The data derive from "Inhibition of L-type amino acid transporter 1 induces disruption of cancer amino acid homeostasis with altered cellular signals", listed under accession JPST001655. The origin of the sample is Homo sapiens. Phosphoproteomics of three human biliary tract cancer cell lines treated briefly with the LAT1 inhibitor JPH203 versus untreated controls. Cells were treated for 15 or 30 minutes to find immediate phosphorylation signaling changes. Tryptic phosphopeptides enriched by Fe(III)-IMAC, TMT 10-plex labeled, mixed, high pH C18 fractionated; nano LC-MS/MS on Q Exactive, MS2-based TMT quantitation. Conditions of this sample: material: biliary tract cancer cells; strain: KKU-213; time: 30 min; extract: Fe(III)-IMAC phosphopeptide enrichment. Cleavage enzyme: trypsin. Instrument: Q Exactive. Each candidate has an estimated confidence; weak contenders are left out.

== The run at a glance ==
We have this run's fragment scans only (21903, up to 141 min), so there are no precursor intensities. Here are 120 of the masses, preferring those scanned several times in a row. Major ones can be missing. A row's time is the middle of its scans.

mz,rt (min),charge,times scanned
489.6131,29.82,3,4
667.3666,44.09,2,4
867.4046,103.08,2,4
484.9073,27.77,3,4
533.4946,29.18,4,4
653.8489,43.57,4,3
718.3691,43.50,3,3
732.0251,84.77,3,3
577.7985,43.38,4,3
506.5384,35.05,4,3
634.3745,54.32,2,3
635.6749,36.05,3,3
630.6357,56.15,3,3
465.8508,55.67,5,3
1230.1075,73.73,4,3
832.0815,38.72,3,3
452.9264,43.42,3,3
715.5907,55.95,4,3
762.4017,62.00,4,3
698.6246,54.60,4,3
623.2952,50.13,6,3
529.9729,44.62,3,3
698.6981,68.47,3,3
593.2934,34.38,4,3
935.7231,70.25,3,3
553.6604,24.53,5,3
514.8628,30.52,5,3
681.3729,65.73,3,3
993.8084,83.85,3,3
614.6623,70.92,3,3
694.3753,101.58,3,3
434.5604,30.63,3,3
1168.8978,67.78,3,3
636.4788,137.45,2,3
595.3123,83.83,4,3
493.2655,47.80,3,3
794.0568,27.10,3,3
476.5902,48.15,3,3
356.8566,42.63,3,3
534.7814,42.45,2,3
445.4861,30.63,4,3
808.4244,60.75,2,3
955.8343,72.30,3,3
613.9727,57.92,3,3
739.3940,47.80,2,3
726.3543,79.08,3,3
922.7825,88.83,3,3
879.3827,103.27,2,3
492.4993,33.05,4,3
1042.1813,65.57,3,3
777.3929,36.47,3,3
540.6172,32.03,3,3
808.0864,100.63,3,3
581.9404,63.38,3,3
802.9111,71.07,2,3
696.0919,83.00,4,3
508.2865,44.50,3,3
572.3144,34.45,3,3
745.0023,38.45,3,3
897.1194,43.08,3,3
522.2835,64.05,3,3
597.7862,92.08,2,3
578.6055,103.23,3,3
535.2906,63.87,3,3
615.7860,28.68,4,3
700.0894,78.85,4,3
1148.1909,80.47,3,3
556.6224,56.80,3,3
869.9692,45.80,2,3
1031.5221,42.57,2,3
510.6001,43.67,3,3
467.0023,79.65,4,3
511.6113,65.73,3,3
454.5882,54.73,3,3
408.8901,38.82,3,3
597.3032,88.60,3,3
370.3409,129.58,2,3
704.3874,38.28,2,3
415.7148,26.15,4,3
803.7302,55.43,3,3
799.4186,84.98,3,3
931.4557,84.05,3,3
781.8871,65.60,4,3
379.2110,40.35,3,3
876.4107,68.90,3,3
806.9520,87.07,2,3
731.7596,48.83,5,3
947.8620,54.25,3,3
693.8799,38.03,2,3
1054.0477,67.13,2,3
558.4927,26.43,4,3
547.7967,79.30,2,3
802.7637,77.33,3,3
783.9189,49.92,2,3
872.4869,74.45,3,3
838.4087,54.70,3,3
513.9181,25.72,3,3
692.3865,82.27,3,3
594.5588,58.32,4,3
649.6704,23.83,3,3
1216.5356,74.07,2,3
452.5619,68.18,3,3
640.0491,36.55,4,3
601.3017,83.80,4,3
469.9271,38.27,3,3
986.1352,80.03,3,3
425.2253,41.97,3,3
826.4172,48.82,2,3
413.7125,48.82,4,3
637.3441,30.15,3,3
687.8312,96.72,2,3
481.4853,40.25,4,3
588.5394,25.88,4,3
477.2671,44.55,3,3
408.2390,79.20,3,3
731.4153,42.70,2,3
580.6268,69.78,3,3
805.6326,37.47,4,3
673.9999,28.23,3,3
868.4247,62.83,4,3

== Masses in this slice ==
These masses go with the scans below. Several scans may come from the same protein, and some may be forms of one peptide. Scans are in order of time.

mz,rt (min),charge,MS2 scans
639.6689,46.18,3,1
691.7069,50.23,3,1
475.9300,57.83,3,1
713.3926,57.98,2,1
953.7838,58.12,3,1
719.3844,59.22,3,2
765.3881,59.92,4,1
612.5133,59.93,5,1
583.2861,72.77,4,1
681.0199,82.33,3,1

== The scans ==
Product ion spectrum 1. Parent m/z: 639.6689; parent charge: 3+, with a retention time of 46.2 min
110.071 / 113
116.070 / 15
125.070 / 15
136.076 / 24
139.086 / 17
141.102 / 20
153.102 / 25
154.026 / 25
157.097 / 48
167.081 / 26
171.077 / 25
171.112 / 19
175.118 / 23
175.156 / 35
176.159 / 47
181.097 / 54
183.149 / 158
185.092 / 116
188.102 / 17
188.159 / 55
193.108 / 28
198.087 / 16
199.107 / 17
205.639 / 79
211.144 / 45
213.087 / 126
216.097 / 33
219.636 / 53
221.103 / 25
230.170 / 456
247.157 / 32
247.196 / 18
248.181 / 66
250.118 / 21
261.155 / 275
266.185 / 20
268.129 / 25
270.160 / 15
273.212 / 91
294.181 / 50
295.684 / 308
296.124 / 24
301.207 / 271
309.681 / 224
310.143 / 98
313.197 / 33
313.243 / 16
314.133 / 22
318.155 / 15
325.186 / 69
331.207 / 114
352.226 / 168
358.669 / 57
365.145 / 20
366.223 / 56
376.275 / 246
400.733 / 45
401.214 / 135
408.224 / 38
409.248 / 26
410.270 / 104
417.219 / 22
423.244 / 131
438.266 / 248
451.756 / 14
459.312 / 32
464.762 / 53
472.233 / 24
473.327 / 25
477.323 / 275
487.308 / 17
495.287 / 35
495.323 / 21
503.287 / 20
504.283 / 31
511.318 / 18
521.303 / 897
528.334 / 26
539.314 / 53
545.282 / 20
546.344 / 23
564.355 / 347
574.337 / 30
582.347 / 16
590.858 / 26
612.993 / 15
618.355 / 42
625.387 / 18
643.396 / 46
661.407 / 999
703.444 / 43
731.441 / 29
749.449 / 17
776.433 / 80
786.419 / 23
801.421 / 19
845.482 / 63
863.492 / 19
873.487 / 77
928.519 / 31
Identified fragments: y1 = 376.275, y2 = 477.323, y3 = 564.355, y4 = 661.407, y4++ = 331.207, y5 = 776.433, y6 = 873.487, b1 = 301.207, b2 = 438.266, b2++ = 219.636, b3++ = 310.143, b4++ = 358.669, b6++ = 472.233, y2-H2O = 459.312, y3-H2O = 546.344, y4-H2O = 643.396, b3-H3PO4 = 521.303, b3-H3PO4++ = 261.155, b4-H3PO4 = 618.355, b4-H3PO4++ = 309.681, b5-H3PO4 = 731.441, b5-H3PO4++ = 366.223, b6-H3PO4 = 845.482, b6-H3PO4++ = 423.244, a1 = 273.212, a2 = 410.270, int. PS-CO = 157.097, int. PS-H2O = 167.081, int. TP-CO = 171.112, int. TP-H2O = 181.097, int. PL-CO = 183.149, int. PS = 185.092, int. NT-CO = 188.102, int. NT-H2O = 198.087, int. TP = 199.107, int. PL = 211.144, int. PD = 213.087, int. NT = 216.097, int. TPD-H2O = 296.124, int. TPD = 314.133, int. PLN = 325.186, H immonium = 110.071, tag ion = 230.170
Rank 1: (+229.16)-AHT(+79.97)PLNTPDPSTK(+229.16)
Probability: 0.99
Protein: Histone-lysine N-methyltransferase SETD2 (SETD2, Q9BYW2)

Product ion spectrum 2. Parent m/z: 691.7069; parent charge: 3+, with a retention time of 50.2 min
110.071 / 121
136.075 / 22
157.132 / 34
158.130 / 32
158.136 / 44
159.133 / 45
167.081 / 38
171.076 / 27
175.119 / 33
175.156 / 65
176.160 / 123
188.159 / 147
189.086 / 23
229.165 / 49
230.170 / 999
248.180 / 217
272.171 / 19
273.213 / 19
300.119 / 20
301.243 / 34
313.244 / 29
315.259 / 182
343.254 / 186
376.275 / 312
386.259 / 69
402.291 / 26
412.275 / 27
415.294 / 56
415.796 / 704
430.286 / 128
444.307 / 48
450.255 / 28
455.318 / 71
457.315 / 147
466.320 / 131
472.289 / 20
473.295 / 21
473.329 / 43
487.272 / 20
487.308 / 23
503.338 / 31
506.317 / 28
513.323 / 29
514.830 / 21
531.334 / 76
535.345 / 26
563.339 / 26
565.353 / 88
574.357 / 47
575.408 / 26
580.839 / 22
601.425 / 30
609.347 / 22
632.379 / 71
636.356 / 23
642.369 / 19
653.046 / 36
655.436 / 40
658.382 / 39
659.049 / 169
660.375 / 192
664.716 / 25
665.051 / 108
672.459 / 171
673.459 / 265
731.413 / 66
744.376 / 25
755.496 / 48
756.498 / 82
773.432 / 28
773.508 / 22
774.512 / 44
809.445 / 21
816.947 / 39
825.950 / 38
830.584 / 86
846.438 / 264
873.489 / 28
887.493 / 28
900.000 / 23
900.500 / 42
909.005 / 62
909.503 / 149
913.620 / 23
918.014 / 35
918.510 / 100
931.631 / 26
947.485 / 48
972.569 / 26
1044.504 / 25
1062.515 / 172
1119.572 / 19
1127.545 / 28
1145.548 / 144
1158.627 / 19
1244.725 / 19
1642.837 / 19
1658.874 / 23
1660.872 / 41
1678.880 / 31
Identified fragments: y1 = 376.275, y3 = 830.584, y3++ = 415.796, b1 = 343.254, b2 = 430.286, b3 = 531.334, b4 = 660.375, b5 = 731.413, b6 = 846.438, b7 = 947.485, b8 = 1062.515, y4-H3PO4 = 913.620, y4-H3PO4++ = 457.315, y5-H3PO4++ = 514.830, y6-H3PO4++ = 565.353, y7-H3PO4 = 1244.725, y8-H3PO4++ = 658.382, y10-H3PO4++ = 773.432, y11-H3PO4++ = 816.947, b2-H2O = 412.275, b3-H2O = 513.323, b4-H2O = 642.369, b8-H2O = 1044.504, b9-H3PO4 = 1145.548, a1 = 315.259, a2 = 402.291, a3 = 503.338, a4 = 632.379, precursor-H3PO4+++ = 659.049, int. ST-H2O = 171.076, int. ST = 189.086, int. PK(+229.16) = 455.318, tag ion = 230.170
Rank 1: (+229.16)-LSTEADTDT(+79.97)PK(+229.16)K(+229.16)
Probability: 0.98
Protein: Histone-lysine N-methyltransferase SETD2 (SETD2, Q9BYW2)

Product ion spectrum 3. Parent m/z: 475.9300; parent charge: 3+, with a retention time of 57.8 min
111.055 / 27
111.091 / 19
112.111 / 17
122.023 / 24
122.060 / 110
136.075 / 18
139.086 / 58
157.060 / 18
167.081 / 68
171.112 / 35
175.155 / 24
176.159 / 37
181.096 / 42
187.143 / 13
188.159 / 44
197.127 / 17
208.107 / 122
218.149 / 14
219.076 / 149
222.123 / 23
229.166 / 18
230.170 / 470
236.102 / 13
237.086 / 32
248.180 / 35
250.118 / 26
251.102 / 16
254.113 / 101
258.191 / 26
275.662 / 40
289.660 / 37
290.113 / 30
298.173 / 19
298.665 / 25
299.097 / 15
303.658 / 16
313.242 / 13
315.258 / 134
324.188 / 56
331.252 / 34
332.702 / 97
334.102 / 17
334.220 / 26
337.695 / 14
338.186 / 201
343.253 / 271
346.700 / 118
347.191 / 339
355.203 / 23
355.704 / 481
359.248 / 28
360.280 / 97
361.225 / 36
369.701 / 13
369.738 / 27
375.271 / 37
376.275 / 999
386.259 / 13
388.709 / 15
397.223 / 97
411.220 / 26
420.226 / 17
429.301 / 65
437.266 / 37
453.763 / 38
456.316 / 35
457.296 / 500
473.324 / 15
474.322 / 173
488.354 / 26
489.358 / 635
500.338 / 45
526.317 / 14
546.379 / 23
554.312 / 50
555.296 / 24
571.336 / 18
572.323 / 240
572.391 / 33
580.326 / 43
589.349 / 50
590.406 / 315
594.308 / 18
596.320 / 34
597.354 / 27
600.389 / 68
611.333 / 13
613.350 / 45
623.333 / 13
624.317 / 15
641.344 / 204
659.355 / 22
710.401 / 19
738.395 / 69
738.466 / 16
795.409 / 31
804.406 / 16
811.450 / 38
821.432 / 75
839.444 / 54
Identified fragments: y1 = 376.275, y2 = 489.358, y3 = 590.406, b1 = 343.253, b2 = 457.296, b3 = 572.323, y1-NH3 = 359.248, y3-H2O = 572.391, b3-H2O = 554.312, b3-NH3 = 555.296, b4-H3PO4 = 641.344, b5-H3PO4 = 738.395, b6-H3PO4 = 839.444, a1 = 315.258, a2 = 429.301, tag ion = 230.170
Rank 1: (+229.16)-LNDS(+79.97)PTLK(+229.16)
Probability: 0.99
Protein: Histone-lysine N-methyltransferase SETD2 (SETD2, Q9BYW2)

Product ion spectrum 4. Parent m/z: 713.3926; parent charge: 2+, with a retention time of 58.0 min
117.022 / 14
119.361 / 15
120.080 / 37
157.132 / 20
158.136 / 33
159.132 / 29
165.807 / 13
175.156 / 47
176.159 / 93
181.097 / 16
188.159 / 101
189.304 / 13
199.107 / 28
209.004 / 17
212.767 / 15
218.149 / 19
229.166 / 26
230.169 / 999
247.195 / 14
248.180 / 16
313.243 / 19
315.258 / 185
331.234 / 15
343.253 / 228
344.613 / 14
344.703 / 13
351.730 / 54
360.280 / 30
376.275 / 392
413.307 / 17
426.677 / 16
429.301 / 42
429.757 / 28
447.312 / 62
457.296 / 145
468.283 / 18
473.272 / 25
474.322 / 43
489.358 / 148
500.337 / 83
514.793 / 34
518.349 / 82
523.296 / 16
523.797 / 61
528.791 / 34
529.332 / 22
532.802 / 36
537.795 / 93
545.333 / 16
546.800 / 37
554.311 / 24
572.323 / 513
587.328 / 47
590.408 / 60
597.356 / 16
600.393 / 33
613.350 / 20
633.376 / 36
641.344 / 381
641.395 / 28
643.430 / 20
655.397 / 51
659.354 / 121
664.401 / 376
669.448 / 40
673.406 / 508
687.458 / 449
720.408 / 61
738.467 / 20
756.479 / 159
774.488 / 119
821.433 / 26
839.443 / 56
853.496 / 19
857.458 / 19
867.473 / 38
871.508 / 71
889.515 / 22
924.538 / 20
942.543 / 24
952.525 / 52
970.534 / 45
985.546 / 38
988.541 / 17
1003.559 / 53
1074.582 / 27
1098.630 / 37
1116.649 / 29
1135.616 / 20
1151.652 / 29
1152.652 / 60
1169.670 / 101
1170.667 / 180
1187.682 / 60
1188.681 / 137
Same neutral mass as scan 3, at another charge and at about the same time. Shared peaks include that scan's b1, b2, b3, y1, y2 and y3.
Identified fragments: y1 = 376.275, y2 = 489.358, y3 = 590.408, y4 = 687.458, b1 = 343.253, b2 = 457.296, b3 = 572.323, y4-H2O = 669.448, y5-H3PO4 = 756.479, y6-H3PO4 = 871.508, y7-H3PO4 = 985.546, b3-H2O = 554.311, b4-H3PO4 = 641.344, b6-H3PO4 = 839.443, b7-H3PO4 = 952.525, a1 = 315.258, a2 = 429.301, precursor-H3PO4++ = 664.401, int. PT-H2O = 181.097, int. PT = 199.107, tag ion = 230.169
Rank 1: (+229.16)-LNDS(+79.97)PTLK(+229.16)
Probability: 0.99
Protein: Histone-lysine N-methyltransferase SETD2 (SETD2, Q9BYW2)

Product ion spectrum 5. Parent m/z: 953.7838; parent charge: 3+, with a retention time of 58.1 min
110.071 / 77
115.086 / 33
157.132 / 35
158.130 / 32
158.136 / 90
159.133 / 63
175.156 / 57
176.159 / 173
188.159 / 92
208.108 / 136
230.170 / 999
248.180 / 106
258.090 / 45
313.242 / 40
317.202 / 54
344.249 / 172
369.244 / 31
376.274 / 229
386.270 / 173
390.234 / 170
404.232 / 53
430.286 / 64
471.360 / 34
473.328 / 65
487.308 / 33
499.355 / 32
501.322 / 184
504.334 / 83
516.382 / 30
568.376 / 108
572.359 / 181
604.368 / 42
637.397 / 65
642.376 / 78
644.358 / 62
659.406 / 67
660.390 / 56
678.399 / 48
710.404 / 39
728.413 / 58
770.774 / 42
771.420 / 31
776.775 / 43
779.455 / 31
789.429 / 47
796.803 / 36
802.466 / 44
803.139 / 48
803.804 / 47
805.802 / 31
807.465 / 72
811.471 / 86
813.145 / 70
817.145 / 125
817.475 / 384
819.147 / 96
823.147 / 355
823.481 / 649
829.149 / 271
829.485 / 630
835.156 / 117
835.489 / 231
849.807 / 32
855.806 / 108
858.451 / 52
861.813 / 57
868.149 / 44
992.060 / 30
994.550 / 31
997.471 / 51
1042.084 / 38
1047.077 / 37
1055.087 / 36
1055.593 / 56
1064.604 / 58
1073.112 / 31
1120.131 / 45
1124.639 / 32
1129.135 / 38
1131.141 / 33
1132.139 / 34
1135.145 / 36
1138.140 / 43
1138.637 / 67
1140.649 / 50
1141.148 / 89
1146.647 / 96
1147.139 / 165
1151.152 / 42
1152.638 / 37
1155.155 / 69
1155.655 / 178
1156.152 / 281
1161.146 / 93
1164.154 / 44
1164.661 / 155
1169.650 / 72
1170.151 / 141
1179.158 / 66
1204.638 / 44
Identified fragments: nothing assigned
Rank 1: no peptide assigned

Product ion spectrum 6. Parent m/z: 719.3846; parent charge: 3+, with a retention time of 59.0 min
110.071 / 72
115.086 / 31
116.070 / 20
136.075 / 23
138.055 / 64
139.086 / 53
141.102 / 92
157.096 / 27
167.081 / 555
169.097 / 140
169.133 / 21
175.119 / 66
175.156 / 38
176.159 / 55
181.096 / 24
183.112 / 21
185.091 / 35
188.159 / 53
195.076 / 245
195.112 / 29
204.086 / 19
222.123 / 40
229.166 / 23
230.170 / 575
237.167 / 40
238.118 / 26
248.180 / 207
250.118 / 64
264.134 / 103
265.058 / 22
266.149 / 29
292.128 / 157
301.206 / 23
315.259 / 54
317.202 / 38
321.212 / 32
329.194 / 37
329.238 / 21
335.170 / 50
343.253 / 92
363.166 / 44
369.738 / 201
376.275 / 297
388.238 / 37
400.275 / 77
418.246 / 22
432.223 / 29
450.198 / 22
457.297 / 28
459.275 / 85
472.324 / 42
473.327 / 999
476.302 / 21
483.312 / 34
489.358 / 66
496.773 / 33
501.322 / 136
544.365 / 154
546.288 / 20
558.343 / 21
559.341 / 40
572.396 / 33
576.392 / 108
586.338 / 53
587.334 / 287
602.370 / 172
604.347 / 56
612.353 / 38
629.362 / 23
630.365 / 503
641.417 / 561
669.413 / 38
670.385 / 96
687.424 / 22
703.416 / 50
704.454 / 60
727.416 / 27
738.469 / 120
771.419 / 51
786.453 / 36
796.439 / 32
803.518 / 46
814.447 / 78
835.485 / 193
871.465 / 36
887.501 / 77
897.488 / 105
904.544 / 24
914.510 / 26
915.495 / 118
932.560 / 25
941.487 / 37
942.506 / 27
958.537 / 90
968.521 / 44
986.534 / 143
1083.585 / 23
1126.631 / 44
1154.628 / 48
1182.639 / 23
Identified fragments: y1 = 376.275, y2 = 473.327, y2++ = 237.167, y3 = 544.365, y4 = 641.417, y4++ = 321.212, y5 = 738.469, y5++ = 369.738, b1 = 343.253, b2 = 400.275, b3 = 501.322, b4 = 630.365, b5 = 727.416, b6 = 814.447, b7 = 915.495, b8 = 986.534, b9 = 1083.585, b10 = 1154.628, y7-H3PO4 = 904.544, b3-H2O = 483.312, b4-H2O = 612.353, b6-H2O = 796.439, b7-H2O = 897.488, b8-H2O = 968.521, a1 = 315.259, a4 = 602.370, a6 = 786.453, a7 = 887.501, a8 = 958.537, a10 = 1126.631, int. AP-CO = 141.102, int. PS-CO = 157.096, int. PS-H2O = 167.081, int. AP = 169.097, int. PS = 185.091, int. PP = 195.112, int. PS(+79.97) = 265.058, int. PAP = 266.149, tag ion = 230.170
Rank 1: (+229.16)-IGTEPSTAPAPS(+79.97)PPAPK(+229.16)
Probability: 0.99
Protein: CRACD-like protein (CRACDL, Q6NV74)

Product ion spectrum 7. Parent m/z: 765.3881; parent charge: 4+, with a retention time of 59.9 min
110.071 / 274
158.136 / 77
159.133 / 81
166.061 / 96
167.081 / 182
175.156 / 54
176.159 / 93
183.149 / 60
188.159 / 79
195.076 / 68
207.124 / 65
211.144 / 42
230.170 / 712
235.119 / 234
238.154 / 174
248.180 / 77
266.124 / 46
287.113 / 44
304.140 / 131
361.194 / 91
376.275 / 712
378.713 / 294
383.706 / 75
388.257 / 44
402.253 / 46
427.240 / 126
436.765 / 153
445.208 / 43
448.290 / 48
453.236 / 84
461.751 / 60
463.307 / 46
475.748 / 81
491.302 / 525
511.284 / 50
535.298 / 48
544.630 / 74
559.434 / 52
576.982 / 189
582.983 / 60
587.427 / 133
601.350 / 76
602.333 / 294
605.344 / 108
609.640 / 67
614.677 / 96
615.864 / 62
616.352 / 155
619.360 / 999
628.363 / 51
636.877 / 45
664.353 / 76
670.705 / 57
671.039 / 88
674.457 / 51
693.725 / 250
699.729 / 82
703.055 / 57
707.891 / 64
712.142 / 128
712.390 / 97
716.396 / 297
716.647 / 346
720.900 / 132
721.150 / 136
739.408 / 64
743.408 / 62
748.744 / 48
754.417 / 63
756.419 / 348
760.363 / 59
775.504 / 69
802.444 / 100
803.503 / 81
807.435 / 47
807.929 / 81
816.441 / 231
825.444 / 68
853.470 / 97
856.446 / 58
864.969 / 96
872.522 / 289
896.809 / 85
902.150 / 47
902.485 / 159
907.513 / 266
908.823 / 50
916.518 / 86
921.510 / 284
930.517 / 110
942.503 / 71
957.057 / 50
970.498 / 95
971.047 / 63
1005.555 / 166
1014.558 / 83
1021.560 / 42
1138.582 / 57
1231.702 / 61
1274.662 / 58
Identified fragments: y1 = 376.275, y2 = 491.302, y3 = 619.360, y4 = 756.419, y4++ = 378.713, y5 = 853.470, y5++ = 427.240, b1 = 587.427, b2 = 674.457, b3 = 803.503, b3++ = 402.253, b4 = 970.498, b11+++ = 609.640, y3-H2O = 601.350, y3-NH3 = 602.333, y6-H3PO4++ = 461.751, y7-H3PO4 = 1021.560, y7-H3PO4++ = 511.284, y9-H3PO4 = 1231.702, y9-H3PO4++ = 616.352, b4-H3PO4 = 872.522, b4-H3PO4++ = 436.765, b7-H3PO4++ = 636.877, b10-H3PO4++ = 816.441, b11-H3PO4++ = 864.969, b12-H3PO4++ = 921.510, b13-H3PO4++ = 971.047, a1 = 559.434, a3 = 775.504, a4 = 942.503, int. PL-CO = 183.149, int. PH-CO = 207.124, int. PL = 211.144, int. PH = 235.119, int. HQ = 266.124, int. PFRETE = 760.363, H immonium = 110.071, tag ion = 230.170
Rank 1: (+229.16)-K(+229.16)SES(+79.97)PFRETEPLVS(+79.97)PHQDK(+229.16)
Probability: 0.99
Protein: Histone-lysine N-methyltransferase SETD2 (SETD2, Q9BYW2)

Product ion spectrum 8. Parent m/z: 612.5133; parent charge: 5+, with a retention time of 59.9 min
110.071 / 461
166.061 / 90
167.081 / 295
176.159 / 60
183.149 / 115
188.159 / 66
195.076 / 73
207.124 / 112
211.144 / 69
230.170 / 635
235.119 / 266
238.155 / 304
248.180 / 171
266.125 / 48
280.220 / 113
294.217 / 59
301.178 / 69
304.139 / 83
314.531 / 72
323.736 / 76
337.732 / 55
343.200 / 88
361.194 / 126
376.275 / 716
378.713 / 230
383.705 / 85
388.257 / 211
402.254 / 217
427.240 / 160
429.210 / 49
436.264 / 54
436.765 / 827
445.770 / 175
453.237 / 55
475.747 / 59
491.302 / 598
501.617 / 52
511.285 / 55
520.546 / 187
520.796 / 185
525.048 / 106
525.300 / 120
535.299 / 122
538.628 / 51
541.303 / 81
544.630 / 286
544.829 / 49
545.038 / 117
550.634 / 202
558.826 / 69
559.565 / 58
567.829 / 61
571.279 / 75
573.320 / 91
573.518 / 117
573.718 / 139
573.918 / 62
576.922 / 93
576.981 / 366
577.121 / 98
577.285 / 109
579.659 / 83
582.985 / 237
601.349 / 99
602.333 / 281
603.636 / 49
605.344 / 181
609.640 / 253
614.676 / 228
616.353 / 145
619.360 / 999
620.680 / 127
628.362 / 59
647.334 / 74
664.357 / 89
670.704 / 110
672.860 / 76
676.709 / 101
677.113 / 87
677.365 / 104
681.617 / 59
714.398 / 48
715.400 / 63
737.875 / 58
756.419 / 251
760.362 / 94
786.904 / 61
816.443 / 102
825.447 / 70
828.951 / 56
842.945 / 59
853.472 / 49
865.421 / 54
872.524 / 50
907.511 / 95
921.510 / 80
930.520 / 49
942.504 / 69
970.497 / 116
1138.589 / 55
Same neutral mass as scan 7, in a different charge state and at about the same time. Recurring here: scan 7's b11+++, y1, y2, y3, y4, y4++, y5 and y5++.
Identified fragments: y1 = 376.275, y2 = 491.302, y3 = 619.360, y4 = 756.419, y4++ = 378.713, y5 = 853.472, y5++ = 427.240, b1++ = 294.217, b2++ = 337.732, b3++ = 402.254, b4 = 970.497, b10+++ = 577.285, b11+++ = 609.640, b12+++ = 647.334, y3-H2O = 601.349, y3-NH3 = 602.333, y3-H2O++ = 301.178, y7-H3PO4++ = 511.285, y8-H3PO4++ = 567.829, y9-H3PO4++ = 616.353, b4-H3PO4 = 872.524, b4-H3PO4++ = 436.765, b6-H3PO4++ = 558.826, b10-H3PO4++ = 816.443, b12-H3PO4++ = 921.510, a4 = 942.504, int. PL-CO = 183.149, int. PH-CO = 207.124, int. PL = 211.144, int. PH = 235.119, int. HQ = 266.125, int. PFRETE = 760.362, H immonium = 110.071, tag ion = 230.170
Rank 1: (+229.16)-K(+229.16)SES(+79.97)PFRETEPLVS(+79.97)PHQDK(+229.16)
Probability: 0.95
Protein: Histone-lysine N-methyltransferase SETD2 (SETD2, Q9BYW2)

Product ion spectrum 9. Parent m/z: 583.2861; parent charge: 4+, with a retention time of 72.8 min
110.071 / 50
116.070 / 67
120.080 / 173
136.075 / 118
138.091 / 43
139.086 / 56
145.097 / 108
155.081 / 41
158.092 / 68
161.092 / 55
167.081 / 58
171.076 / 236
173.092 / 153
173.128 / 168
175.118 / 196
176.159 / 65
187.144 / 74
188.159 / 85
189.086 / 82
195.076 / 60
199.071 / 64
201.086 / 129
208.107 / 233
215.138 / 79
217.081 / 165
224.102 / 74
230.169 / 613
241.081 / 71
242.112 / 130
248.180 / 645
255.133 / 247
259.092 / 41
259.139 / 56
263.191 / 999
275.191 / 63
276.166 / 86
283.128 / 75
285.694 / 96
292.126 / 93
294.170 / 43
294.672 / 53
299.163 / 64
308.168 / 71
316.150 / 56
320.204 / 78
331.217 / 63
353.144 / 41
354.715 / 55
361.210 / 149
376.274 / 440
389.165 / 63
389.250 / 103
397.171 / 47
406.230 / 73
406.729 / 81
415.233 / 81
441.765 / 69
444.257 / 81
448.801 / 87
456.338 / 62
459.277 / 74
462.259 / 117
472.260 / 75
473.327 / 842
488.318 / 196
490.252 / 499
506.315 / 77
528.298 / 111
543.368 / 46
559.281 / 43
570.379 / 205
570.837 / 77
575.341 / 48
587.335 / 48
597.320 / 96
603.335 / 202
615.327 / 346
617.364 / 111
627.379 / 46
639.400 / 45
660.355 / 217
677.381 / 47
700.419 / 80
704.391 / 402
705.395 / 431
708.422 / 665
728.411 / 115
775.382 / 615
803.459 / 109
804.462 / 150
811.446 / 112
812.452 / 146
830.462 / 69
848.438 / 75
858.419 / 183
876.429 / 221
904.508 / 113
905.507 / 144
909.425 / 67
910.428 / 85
Identified fragments: y1 = 376.274, y2 = 473.327, y3 = 570.379, y3++ = 285.694, b1 = 361.210, b2 = 490.252, b3 = 603.335, b4 = 660.355, b5 = 775.382, b6 = 876.429, y4-H3PO4 = 639.400, y4-H3PO4++ = 320.204, b6-H2O = 858.419, a2 = 462.259, a3 = 575.341, a6 = 848.438, int. STAE = 389.165, tag ion = 230.169
Rank 1: (+229.16)-MEIGDTLSTAEESS(+79.97)PPK(+229.16)
Probability: 0.90
Protein: Histone-lysine N-methyltransferase SETD2 (SETD2, Q9BYW2)

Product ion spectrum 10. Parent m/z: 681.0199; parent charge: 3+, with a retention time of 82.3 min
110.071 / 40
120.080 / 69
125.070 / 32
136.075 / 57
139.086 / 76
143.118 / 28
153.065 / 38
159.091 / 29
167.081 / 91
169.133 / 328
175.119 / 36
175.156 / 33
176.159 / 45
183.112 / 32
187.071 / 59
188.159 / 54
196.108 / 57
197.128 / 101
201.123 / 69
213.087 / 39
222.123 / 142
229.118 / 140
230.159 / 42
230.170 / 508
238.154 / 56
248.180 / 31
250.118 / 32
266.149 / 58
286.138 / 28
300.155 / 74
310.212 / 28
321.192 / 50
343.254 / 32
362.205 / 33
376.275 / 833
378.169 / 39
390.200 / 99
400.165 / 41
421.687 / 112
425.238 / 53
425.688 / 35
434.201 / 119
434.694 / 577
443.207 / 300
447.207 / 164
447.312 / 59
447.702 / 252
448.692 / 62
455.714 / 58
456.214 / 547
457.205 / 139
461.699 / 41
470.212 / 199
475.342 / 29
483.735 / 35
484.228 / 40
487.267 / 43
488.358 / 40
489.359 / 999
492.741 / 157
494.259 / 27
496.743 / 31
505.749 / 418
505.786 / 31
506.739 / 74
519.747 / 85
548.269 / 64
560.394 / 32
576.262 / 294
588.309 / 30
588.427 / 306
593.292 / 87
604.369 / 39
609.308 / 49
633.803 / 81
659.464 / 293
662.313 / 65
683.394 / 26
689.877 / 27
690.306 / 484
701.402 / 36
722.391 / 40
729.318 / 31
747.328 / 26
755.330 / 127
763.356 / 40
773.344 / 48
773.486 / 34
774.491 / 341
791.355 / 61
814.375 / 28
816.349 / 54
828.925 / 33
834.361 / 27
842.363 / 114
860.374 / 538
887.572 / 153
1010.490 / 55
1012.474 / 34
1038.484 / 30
Identified fragments: y1 = 376.275, y2 = 489.359, y3 = 588.427, y4 = 659.464, y5 = 774.491, y6 = 887.572, b1 = 390.200, b3 = 576.262, b4 = 690.306, b5 = 791.355, b5-H2O = 773.344, b6-H3PO4 = 860.374, a1 = 362.205, a3 = 548.269, a4 = 662.313, a5 = 763.356, int. DAV = 286.138, int. LDA = 300.155, int. PVL = 310.212, int. PVLD = 425.238, tag ion = 230.170
Rank 1: (+229.16)-C(+57.02)GENTS(+79.97)PVLDAVLK(+229.16)
Probability: 0.98
Protein: Histone-lysine N-methyltransferase SETD2 (SETD2, Q9BYW2)

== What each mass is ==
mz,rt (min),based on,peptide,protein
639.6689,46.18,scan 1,(+229.16)-AHT(+79.97)PLNTPDPSTK(+229.16),SETD2
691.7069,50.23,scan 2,(+229.16)-LSTEADTDT(+79.97)PK(+229.16)K(+229.16),SETD2
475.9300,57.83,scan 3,(+229.16)-LNDS(+79.97)PTLK(+229.16),SETD2
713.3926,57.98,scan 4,(+229.16)-LNDS(+79.97)PTLK(+229.16),SETD2
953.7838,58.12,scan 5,not assigned,-
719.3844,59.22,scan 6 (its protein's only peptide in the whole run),(+229.16)-IGTEPSTAPAPS(+79.97)PPAPK(+229.16),CRACDL (rests on one peptide)
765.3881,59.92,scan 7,(+229.16)-K(+229.16)SES(+79.97)PFRETEPLVS(+79.97)PHQDK(+229.16),SETD2
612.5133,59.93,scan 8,(+229.16)-K(+229.16)SES(+79.97)PFRETEPLVS(+79.97)PHQDK(+229.16),SETD2
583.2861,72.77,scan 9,(+229.16)-MEIGDTLSTAEESS(+79.97)PPK(+229.16),SETD2
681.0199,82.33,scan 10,(+229.16)-C(+57.02)GENTS(+79.97)PVLDAVLK(+229.16),SETD2

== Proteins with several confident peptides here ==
- Scans 1, 2, 3, 4, 7, 8, 9 and 10: 6 peptides of Histone-lysine N-methyltransferase SETD2 (SETD2, Q9BYW2). These scans cover residues 118-134, 621-628, 741-759, 900-913 and 1851-1875 of its 2564 residues.